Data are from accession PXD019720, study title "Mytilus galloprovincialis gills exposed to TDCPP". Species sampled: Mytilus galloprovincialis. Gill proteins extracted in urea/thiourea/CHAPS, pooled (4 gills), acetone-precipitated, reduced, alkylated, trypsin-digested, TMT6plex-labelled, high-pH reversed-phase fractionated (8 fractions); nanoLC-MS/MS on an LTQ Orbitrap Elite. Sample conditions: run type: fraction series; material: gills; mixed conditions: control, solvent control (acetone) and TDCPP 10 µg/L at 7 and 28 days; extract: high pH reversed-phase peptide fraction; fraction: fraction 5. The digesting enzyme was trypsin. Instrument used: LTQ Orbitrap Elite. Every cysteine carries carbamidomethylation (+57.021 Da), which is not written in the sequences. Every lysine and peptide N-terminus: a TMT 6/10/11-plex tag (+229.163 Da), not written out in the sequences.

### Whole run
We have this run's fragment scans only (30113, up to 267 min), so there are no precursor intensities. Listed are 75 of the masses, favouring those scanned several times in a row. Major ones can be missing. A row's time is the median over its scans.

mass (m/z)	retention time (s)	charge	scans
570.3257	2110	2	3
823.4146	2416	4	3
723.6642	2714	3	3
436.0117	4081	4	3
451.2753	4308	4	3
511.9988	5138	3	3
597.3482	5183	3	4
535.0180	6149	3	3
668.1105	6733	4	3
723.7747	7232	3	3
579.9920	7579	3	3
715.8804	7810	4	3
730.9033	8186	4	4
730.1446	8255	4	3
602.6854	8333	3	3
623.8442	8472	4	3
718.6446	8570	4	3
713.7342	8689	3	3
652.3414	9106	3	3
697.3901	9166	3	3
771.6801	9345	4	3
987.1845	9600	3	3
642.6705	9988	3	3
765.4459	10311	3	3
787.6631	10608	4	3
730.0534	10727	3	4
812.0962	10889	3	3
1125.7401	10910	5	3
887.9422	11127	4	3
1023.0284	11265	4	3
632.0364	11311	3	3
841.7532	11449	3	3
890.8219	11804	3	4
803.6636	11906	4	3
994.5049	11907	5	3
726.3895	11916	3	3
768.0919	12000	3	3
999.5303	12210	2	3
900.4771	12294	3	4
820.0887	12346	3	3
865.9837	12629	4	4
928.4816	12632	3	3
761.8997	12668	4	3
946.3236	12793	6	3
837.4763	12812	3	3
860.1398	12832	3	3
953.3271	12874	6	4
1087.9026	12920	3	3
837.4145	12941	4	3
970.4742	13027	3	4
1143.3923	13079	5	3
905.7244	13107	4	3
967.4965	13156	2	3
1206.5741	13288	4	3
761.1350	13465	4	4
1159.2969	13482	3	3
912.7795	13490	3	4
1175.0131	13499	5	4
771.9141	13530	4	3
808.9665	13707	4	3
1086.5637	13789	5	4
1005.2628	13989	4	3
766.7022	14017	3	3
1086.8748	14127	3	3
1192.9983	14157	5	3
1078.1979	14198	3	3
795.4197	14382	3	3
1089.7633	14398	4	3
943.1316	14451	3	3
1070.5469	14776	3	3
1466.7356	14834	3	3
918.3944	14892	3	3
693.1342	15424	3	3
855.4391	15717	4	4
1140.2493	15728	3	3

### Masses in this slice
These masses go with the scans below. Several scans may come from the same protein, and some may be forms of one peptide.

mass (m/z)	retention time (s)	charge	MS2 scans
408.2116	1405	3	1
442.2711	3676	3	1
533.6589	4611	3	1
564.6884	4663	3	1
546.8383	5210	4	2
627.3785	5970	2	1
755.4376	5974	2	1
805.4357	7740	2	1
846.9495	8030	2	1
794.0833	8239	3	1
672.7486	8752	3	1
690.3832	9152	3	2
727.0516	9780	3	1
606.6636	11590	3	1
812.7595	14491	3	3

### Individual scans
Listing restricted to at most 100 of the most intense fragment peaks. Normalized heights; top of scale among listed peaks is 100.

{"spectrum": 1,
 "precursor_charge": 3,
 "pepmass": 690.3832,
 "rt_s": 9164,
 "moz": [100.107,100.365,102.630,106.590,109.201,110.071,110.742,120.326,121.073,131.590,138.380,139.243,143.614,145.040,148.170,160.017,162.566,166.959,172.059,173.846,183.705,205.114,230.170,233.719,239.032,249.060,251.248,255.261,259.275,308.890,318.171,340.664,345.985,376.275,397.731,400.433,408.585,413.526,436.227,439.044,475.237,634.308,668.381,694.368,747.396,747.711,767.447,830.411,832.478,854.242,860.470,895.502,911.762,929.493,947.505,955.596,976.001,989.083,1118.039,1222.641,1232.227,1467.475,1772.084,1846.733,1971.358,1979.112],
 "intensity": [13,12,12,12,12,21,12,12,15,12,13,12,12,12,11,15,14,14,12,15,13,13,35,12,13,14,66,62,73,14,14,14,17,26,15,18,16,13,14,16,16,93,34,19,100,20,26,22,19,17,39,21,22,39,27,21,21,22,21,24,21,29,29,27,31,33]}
Putative peptide: MSGEILSVQQVYEK
Confidence in the match: confident
Source protein: 60S ribosomal protein L18a (MGAL_10B061238, A0A8B6F3Z0)
What each peak is: y1 376.275, y3 668.381, y4 767.447, y5 895.502, b4 634.308, b5 747.396, b6 860.470, b7 947.505, b7-H2O 929.493, a6 832.478, intact tag 230.170

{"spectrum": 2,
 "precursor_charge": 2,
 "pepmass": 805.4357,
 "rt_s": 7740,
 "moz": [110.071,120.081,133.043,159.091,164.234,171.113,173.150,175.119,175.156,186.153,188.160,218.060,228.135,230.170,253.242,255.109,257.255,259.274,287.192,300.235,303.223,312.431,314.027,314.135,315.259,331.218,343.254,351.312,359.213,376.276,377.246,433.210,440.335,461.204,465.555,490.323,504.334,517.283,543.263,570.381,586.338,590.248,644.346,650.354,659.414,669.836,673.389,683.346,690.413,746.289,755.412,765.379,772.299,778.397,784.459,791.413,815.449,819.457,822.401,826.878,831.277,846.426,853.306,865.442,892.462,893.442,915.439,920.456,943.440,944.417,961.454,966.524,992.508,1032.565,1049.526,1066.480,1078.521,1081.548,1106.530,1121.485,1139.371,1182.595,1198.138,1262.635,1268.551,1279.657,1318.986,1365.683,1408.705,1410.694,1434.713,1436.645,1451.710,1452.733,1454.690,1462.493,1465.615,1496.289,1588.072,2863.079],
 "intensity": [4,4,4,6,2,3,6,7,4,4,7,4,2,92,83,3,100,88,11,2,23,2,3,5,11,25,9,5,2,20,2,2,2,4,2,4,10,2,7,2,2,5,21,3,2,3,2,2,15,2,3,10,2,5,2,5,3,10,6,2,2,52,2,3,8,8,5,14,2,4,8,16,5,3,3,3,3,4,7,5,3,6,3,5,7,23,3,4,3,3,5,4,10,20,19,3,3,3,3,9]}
Putative peptide: TPTDFEWQK
Confidence in the match: confident
Source protein: Dynein heavy chain, axonemal (MGAL_10B002493, A0A8B6FN07)
What each peak is: y1 376.276, y2 504.334, y3 690.413, y4 819.457, y5 966.524, y6 1081.548, y7 1182.595, y8 1279.657, b1 331.218, b4 644.346, b5 791.413, b6 920.456, b7 1106.530, y3-NH3 673.389, y8-NH3 1262.635, a1 303.223, a6 892.462, internal-PTD 314.135, internal-PTDF 461.204, internal-PTDFE 590.248, immonium F 120.081, immonium W 159.091, intact tag 230.170

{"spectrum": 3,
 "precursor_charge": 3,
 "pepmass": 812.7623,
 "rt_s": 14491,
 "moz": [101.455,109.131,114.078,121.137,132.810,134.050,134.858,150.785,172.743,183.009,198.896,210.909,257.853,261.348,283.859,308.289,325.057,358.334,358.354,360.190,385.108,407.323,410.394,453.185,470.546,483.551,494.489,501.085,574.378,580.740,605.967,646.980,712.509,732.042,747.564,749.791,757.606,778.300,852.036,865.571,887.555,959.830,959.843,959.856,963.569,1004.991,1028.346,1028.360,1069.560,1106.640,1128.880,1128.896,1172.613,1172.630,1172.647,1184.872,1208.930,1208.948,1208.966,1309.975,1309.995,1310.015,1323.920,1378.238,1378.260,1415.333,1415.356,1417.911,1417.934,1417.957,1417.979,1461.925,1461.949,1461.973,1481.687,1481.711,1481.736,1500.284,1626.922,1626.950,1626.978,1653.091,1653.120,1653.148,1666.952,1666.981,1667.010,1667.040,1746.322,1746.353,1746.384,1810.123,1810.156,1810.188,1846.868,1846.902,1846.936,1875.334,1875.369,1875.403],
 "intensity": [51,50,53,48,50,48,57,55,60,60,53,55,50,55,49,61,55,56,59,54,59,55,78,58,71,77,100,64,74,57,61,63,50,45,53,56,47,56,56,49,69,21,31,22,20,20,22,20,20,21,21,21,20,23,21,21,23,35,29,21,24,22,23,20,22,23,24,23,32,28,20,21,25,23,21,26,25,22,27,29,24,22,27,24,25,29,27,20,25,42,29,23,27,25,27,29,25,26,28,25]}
Putative peptide: not identified

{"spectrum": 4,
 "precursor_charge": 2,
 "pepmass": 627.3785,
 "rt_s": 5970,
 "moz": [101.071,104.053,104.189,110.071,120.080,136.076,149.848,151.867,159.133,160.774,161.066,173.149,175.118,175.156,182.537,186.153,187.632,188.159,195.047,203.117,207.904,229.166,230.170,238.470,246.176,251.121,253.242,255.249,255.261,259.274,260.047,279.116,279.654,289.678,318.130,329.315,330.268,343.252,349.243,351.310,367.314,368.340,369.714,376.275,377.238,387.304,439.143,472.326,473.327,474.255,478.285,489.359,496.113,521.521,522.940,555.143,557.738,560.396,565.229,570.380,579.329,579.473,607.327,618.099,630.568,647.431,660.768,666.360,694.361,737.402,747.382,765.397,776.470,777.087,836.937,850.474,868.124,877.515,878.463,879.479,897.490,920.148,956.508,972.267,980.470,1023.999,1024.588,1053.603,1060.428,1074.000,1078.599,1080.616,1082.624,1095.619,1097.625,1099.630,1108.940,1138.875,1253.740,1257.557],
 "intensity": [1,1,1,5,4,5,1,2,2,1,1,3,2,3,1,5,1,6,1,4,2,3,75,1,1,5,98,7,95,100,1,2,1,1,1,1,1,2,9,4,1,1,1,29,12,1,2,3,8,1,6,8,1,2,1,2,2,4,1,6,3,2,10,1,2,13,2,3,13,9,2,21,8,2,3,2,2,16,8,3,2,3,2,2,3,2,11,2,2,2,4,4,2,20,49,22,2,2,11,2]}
Putative peptide: FTESAIK
Confidence in the match: confident
Source protein: Doublecortin domain-containing protein (MGAL_10B071008, A0A8B6FSL6)
What each peak is: y1 376.275, y2 489.359, y3 560.396, y4 647.431, y5 776.470, y6 877.515, b1 377.238, b2 478.285, b3 607.327, b4 694.361, b5 765.397, b5-H2O 747.382, a1 349.243, a3 579.329, a4 666.360, a5 737.402, precursor 1253.740, immonium F 120.080, intact tag 230.170

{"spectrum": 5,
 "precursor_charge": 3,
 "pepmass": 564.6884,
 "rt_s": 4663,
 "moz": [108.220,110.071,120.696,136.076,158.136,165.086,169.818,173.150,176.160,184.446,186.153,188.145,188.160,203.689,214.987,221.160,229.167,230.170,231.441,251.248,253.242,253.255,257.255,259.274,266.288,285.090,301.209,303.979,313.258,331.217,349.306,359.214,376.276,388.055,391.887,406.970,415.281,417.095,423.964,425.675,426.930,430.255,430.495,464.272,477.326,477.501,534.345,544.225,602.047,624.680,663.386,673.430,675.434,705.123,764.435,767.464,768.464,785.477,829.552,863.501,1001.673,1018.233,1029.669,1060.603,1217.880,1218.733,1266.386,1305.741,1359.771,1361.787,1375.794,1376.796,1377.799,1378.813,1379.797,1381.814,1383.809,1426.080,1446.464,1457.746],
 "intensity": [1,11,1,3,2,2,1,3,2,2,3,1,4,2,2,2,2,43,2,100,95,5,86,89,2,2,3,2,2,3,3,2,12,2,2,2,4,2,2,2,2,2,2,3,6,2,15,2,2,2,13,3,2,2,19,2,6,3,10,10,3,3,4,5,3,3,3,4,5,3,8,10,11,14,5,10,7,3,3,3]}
Putative peptide: KLEVTEGTK
Confidence in the match: fairly confident
Source protein: Coiled-coil domain-containing protein 189 (MGAL_10B004396, A0A8B6HFV4)
What each peak is: y1 376.276, y2 477.326, y3 534.345, y4 663.386, y5 764.435, y6 863.501, b3 829.552, b3++ 415.281, b5 1029.669, a5 1001.673, intact tag 230.170

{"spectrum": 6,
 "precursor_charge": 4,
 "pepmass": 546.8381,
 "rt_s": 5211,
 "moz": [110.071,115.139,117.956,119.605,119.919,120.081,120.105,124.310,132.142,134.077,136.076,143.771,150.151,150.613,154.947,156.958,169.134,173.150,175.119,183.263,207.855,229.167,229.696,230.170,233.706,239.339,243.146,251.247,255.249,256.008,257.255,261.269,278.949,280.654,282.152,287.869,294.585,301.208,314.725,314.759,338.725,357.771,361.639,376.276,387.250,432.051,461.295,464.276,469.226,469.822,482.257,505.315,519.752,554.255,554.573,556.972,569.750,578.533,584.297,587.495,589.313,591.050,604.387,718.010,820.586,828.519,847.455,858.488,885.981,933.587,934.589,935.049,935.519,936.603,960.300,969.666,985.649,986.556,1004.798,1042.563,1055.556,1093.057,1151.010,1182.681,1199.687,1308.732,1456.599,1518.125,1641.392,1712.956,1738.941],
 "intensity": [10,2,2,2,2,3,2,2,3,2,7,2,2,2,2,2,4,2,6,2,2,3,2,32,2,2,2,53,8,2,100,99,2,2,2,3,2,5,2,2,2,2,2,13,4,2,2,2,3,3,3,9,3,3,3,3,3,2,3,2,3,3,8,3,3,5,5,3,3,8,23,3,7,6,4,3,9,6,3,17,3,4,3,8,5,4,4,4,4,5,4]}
Putative peptide: AKDIVPVQDRVEK
Confidence in the match: fairly confident
Source protein: SH3 domain-containing protein (MGAL_10B073607, A0A8B6HA24)
What each peak is: y1 376.276, y2 505.315, y3 604.387, y8 1199.687, b1 301.208, b3++ 387.250, b5 985.649, y5-NH3 858.488, y6-NH3 986.556, intact tag 230.170

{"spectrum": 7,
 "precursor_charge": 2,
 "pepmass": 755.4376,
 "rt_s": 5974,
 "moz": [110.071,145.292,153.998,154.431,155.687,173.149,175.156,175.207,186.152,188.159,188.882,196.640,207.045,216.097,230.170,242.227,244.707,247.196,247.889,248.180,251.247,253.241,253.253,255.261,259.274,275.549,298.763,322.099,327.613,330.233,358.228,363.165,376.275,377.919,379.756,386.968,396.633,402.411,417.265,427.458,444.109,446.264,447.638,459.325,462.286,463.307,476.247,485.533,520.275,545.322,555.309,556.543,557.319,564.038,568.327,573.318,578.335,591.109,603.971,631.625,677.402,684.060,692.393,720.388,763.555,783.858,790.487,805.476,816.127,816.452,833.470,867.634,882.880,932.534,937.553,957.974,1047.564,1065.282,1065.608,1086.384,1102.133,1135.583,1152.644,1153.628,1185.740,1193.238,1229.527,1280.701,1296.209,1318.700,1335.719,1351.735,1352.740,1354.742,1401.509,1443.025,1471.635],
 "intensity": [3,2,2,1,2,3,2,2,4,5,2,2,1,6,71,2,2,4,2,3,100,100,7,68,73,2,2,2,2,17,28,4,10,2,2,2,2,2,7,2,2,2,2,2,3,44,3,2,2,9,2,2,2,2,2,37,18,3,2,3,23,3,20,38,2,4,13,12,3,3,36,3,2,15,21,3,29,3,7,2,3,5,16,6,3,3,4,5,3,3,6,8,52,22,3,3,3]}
Putative peptide: QSQFIVDSK
Confidence in the match: confident
Source protein: ODAD1 central coiled coil region domain-containing protein (MGAL_10B008103, A0A8B6EZQ0)
What each peak is: y1 376.275, y2 463.307, y3 578.335, y4 677.402, y5 790.487, y6 937.553, y7 1065.608, y8 1152.644, b1 358.228, b3 573.318, b4 720.388, b5 833.470, b6 932.534, b7 1047.564, b3-H2O 555.309, a1 330.233, a2 417.265, a3 545.322, a4 692.393, a5 805.476, internal-SQF 363.165, internal-SQFI 476.247, intact tag 230.170

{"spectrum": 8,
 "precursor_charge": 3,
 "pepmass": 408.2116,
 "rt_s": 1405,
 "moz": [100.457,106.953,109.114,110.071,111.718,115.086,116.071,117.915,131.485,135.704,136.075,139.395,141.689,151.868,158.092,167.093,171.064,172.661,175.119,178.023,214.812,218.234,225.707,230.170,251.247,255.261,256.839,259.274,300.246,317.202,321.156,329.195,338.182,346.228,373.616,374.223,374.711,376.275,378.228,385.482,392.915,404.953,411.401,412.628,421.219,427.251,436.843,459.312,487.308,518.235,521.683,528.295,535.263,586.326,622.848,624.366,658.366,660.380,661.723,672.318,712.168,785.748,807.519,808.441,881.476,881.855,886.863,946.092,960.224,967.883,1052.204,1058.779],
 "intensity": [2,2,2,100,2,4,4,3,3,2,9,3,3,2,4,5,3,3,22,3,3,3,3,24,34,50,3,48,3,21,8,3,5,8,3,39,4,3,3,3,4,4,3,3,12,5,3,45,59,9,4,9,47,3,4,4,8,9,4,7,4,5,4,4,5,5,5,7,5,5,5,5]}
Putative peptide: SGIHNM(+15.99)YR
Confidence in the match: confident
Source protein: 60S ribosomal protein L18a (MGAL_10B061238, A0A8B6F3Z0)
What each peak is: y1 175.119, y2 338.182, b1 317.202, b2 374.223, b3 487.308, b4 624.366, y1-NH3 158.092, y2-NH3 321.156, y3-CH4SO 421.219, y4-CH4SO 535.263, y5-CH4SO 672.318, a2 346.228, a3 459.312, immonium H 110.071, immonium Y 136.075, intact tag 230.170

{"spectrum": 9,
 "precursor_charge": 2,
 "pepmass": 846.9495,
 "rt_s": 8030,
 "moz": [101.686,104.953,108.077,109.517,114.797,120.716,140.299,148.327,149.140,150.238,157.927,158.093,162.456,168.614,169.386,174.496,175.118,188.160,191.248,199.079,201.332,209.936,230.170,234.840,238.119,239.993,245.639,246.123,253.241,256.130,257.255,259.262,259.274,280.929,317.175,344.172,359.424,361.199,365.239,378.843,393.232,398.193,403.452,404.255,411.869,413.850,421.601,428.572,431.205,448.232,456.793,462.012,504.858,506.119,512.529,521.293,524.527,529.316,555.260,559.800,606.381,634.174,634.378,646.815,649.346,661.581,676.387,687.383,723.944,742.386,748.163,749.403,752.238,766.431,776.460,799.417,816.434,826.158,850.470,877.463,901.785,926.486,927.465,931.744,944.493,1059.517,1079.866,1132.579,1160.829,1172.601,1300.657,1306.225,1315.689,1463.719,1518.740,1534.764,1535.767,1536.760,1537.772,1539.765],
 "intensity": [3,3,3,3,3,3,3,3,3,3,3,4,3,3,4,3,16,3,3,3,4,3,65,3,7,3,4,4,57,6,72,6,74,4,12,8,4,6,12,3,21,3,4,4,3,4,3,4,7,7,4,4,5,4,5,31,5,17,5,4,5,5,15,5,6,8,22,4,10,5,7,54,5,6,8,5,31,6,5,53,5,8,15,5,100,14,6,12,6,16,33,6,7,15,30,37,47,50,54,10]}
Putative peptide: YQIDQPSAISWR
Confidence in the match: confident
Source protein: Limbic system-associated membrane protein (MGAL_10B066282, A0A8B6F200)
What each peak is: y1 175.118, y2 361.199, y3 448.232, y7 816.434, y8 944.493, y9 1059.517, y10 1172.601, y11 1300.657, b1 393.232, b2 521.293, b3 634.378, b4 749.403, b5 877.463, b8 1132.579, y1-NH3 158.093, y2-NH3 344.172, y3-NH3 431.205, y7-NH3 799.417, y8-H2O 926.486, y8-NH3 927.465, b10-NH3 1315.689, a1 365.239, a3 606.381, internal-PSA-H2O 238.119, internal-PSA 256.130, intact tag 230.170

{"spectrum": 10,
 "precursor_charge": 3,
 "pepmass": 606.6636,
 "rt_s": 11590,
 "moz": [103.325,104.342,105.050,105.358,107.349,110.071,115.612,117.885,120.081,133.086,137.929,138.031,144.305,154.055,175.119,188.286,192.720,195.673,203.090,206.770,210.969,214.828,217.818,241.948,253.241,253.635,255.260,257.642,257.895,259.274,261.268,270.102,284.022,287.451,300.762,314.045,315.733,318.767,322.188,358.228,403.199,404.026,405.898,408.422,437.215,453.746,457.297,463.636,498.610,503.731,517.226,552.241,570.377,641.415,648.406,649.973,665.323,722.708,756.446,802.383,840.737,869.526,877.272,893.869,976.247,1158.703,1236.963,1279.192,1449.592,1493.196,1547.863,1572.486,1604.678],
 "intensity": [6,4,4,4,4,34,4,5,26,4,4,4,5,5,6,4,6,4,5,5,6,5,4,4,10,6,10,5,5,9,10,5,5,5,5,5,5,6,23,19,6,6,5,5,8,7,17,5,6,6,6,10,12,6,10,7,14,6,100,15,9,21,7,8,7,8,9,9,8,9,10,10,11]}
Putative peptide: QVLADIFHLDDFR
Confidence in the match: confident
Source protein: Coiled-coil domain-containing protein 189 (MGAL_10B004396, A0A8B6HFV4)
What each peak is: y1 175.119, y2 322.188, y3 437.215, y4 552.241, y5 665.323, y6 802.383, b1 358.228, b2 457.297, b3 570.377, b4 641.415, b5 756.446, b6 869.526, immonium H 110.071, immonium F 120.081

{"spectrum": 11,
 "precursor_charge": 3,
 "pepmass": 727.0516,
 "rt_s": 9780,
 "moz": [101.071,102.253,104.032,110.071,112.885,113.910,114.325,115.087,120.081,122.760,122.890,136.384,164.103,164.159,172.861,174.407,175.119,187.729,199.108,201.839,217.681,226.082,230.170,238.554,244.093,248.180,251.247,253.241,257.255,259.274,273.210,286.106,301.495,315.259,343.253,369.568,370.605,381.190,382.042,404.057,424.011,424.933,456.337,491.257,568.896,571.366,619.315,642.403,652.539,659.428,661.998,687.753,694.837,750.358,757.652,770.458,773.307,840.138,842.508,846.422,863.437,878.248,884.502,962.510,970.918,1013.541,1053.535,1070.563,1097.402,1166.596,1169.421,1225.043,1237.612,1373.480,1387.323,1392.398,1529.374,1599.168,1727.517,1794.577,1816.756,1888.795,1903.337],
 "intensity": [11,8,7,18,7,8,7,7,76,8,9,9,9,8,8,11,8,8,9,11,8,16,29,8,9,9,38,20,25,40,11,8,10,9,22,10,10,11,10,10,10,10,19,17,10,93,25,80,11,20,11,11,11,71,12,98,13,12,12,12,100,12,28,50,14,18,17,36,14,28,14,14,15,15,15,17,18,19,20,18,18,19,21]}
Putative peptide: LIDAQNEGFVIMQTQSR
Confidence in the match: confident
Source protein: SH3 domain-containing protein (MGAL_10B073607, A0A8B6HA24)
What each peak is: y1 175.119, y4 491.257, y5 619.315, y6 750.358, y7 863.437, y8 962.510, y10 1166.596, b1 343.253, b2 456.337, b3 571.366, b4 642.403, b5 770.458, b6 884.502, b7 1013.541, b8 1070.563, b8-NH3 1053.535, a1 315.259, internal-NE-H2O 226.082, internal-NE 244.093, immonium Q 101.071, immonium F 120.081, intact tag 230.170

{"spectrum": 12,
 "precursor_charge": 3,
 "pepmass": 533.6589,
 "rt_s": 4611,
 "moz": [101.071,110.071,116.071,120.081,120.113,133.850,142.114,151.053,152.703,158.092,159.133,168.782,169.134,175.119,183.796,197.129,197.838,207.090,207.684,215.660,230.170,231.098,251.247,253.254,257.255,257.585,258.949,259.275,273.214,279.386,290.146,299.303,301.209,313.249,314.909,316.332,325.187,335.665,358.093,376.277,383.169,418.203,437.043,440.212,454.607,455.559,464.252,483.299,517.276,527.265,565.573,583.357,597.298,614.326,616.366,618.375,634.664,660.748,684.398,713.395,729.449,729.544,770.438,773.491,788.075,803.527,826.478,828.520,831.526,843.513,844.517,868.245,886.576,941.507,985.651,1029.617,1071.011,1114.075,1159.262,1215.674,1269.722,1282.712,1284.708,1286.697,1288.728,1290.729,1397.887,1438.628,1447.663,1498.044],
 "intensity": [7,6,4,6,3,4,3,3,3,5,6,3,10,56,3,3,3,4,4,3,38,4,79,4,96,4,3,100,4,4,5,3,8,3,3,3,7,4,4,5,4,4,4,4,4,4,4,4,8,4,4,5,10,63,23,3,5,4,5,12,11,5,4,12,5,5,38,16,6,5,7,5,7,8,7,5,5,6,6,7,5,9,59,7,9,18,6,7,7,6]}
Relative to scan 6, this peptide measures about 585.37 Da lighter. Recurring here: scan 6's b1 and b5. Moved by the same mass: scan 6's y8 to 614.326 (y5 here).
Putative peptide: AKDIVPVQDR
Confidence in the match: confident
Source protein: SH3 domain-containing protein (MGAL_10B073607, A0A8B6HA24)
What each peak is: y1 175.119, y2 290.146, y3 418.203, y4 517.276, y5 614.326, y6 713.395, y7 826.478, y8 941.507, b1 301.209, b3 773.491, b4 886.576, b5 985.651, y1-NH3 158.092, y5-NH3 597.298, a1 273.214, internal-PVQ 325.187, internal-PVQD 440.212, immonium Q 101.071, intact tag 230.170

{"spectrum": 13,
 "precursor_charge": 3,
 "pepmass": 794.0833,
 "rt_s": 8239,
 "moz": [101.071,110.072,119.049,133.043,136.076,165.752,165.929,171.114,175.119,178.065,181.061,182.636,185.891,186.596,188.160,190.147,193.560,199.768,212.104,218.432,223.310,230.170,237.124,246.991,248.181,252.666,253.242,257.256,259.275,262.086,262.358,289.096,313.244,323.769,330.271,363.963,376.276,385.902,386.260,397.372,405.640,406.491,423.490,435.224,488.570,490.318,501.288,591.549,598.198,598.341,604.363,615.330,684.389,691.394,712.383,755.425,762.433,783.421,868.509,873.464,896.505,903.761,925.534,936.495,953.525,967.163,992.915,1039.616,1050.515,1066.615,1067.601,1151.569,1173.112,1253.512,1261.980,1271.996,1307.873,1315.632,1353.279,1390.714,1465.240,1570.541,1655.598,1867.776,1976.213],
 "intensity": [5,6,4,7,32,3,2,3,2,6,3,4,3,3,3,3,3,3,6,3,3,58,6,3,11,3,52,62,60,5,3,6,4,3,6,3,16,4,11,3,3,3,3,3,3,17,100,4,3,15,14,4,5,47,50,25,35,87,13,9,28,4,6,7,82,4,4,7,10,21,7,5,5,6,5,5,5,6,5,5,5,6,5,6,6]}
Putative peptide: GVDPNALGLYTCQASNNK
Confidence in the match: confident
Source protein: Limbic system-associated membrane protein (MGAL_10B066282, A0A8B6F200)
What each peak is: y1 376.276, y2 490.318, y3 604.363, y4 691.394, y5 762.433, y7 1050.515, y8 1151.569, b2 386.260, b3 501.288, b4 598.341, b5 712.383, b6 783.421, b7 896.505, b8 953.525, b9 1066.615, y6-NH3 873.464, b8-NH3 936.495, a5 684.389, a6 755.425, a7 868.509, a8 925.534, internal-LG 171.114, internal-PN 212.104, internal-TC 262.086, internal-CQ 289.096, internal-GLYT 435.224, immonium Q 101.071, immonium C(cam) 133.043, immonium Y 136.076, intact tag 230.170

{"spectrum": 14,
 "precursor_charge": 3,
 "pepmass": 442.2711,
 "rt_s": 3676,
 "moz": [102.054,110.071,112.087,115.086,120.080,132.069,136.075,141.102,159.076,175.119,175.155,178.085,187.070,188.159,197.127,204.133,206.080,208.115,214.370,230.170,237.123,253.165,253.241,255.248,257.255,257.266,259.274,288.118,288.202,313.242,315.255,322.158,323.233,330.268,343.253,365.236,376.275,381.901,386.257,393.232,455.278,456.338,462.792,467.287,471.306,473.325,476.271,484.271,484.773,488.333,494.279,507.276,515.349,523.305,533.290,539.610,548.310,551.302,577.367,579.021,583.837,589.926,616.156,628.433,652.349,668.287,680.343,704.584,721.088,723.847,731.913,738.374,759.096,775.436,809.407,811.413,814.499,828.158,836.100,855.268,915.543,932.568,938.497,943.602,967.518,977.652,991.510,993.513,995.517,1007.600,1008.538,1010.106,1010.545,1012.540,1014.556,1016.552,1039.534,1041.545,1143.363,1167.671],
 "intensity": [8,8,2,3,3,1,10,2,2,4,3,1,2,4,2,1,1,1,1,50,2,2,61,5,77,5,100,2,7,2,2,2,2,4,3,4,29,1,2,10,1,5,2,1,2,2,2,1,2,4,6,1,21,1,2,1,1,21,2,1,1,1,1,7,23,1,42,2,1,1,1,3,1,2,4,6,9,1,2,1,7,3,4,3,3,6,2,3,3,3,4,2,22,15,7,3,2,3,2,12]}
Putative peptide: YTGEIRK
Confidence in the match: leaning
Source protein: Transgelin-like protein-6 (A0A0K0YB42), if the peptide is right
What each peak is: y1 376.275, y3++ 323.233, y6 932.568, b1 393.232, b2 494.279, b3 551.302, b4 680.343, y2-NH3 515.349, y3-NH3 628.433, y5-NH3 814.499, y6-NH3 915.543, b2-H2O 476.271, b3-H2O 533.290, a1 365.236, a3 523.305, a4 652.349, internal-TGE 288.118, immonium E 102.054, immonium R-NH3 112.087, immonium Y 136.075, intact tag 230.170

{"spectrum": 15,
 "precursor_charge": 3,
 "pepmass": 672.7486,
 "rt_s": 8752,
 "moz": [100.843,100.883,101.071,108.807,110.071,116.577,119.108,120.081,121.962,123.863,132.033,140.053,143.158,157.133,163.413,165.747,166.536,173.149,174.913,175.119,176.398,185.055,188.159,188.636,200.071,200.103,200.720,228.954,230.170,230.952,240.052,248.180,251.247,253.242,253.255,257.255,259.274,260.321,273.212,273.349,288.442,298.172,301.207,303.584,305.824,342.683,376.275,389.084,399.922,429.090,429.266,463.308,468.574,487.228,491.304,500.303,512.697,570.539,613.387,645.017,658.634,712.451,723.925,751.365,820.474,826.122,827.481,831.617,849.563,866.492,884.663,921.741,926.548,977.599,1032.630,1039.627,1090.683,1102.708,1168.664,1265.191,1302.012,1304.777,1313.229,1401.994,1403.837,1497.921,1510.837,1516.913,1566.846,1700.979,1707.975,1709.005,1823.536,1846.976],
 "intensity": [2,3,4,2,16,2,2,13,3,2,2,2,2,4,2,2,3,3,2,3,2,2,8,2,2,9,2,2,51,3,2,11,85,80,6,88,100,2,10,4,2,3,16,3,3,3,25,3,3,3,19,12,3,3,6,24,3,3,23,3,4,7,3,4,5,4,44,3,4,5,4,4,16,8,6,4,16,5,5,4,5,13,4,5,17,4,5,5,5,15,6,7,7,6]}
Putative peptide: AQAIVDVIEKDK
Confidence in the match: confident
Source protein: Dynein heavy chain, axonemal (MGAL_10B002493, A0A8B6FN07)
What each peak is: y1 376.275, y2 491.304, y4 977.599, y5 1090.683, y7 1304.777, y8 1403.837, y9 1516.913, b1 301.207, b2 429.266, b3 500.303, b4 613.387, b5 712.451, b6 827.481, b7 926.548, b8 1039.627, b9 1168.664, a1 273.212, immonium Q 101.071, intact tag 230.170

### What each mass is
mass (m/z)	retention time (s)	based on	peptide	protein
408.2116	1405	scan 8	SGIHNM(+15.99)YR	60S ribosomal protein L18a (A0A8B6F3Z0)
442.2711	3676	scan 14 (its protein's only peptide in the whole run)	YTGEIRK (uncertain)	Transgelin-like protein-6 (A0A0K0YB42), if the peptide is right (rests on one peptide)
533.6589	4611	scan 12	AKDIVPVQDR	SH3 domain-containing protein (A0A8B6HA24)
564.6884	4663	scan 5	KLEVTEGTK	Coiled-coil domain-containing protein 189 (A0A8B6HFV4)
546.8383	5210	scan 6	AKDIVPVQDRVEK	SH3 domain-containing protein (A0A8B6HA24)
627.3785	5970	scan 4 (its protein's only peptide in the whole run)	FTESAIK	Doublecortin domain-containing protein (A0A8B6FSL6) (rests on one peptide)
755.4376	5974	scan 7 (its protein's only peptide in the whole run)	QSQFIVDSK	ODAD1 central coiled coil region domain-containing protein (A0A8B6EZQ0) (rests on one peptide)
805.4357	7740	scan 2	TPTDFEWQK	Dynein heavy chain, axonemal (A0A8B6FN07)
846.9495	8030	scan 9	YQIDQPSAISWR	Limbic system-associated membrane protein (A0A8B6F200)
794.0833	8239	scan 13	GVDPNALGLYTCQASNNK	Limbic system-associated membrane protein (A0A8B6F200)
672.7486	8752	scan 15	AQAIVDVIEKDK	Dynein heavy chain, axonemal (A0A8B6FN07)
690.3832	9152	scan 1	MSGEILSVQQVYEK	60S ribosomal protein L18a (A0A8B6F3Z0)
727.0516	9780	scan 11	LIDAQNEGFVIMQTQSR	SH3 domain-containing protein (A0A8B6HA24)
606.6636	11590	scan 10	QVLADIFHLDDFR	Coiled-coil domain-containing protein 189 (A0A8B6HFV4)
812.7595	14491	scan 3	no label	-

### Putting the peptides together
- Scans 1 and 8: 2 peptides of 60S ribosomal protein L18a (MGAL_10B061238, A0A8B6F3Z0). These scans cover residues 57-70 and 88-95 of its 176 residues.
- Scans 2 and 15: 2 peptides of Dynein heavy chain, axonemal (MGAL_10B002493, A0A8B6FN07). These scans cover residues 1248-1256 and 2607-2618 of its 3966 residues.
- Scans 5 and 10: 2 peptides of Coiled-coil domain-containing protein 189 (MGAL_10B004396, A0A8B6HFV4). These scans cover residues 51-63 and 284-292 of its 306 residues.
- Scans 6, 11 and 12: 3 peptides of SH3 domain-containing protein (MGAL_10B073607, A0A8B6HA24). These scans cover residues 306-318 and 703-719 of its 916 residues.
- Scans 9 and 13: 2 peptides of Limbic system-associated membrane protein (MGAL_10B066282, A0A8B6F200). These scans cover residues 89-100 and 296-313 of its 365 residues.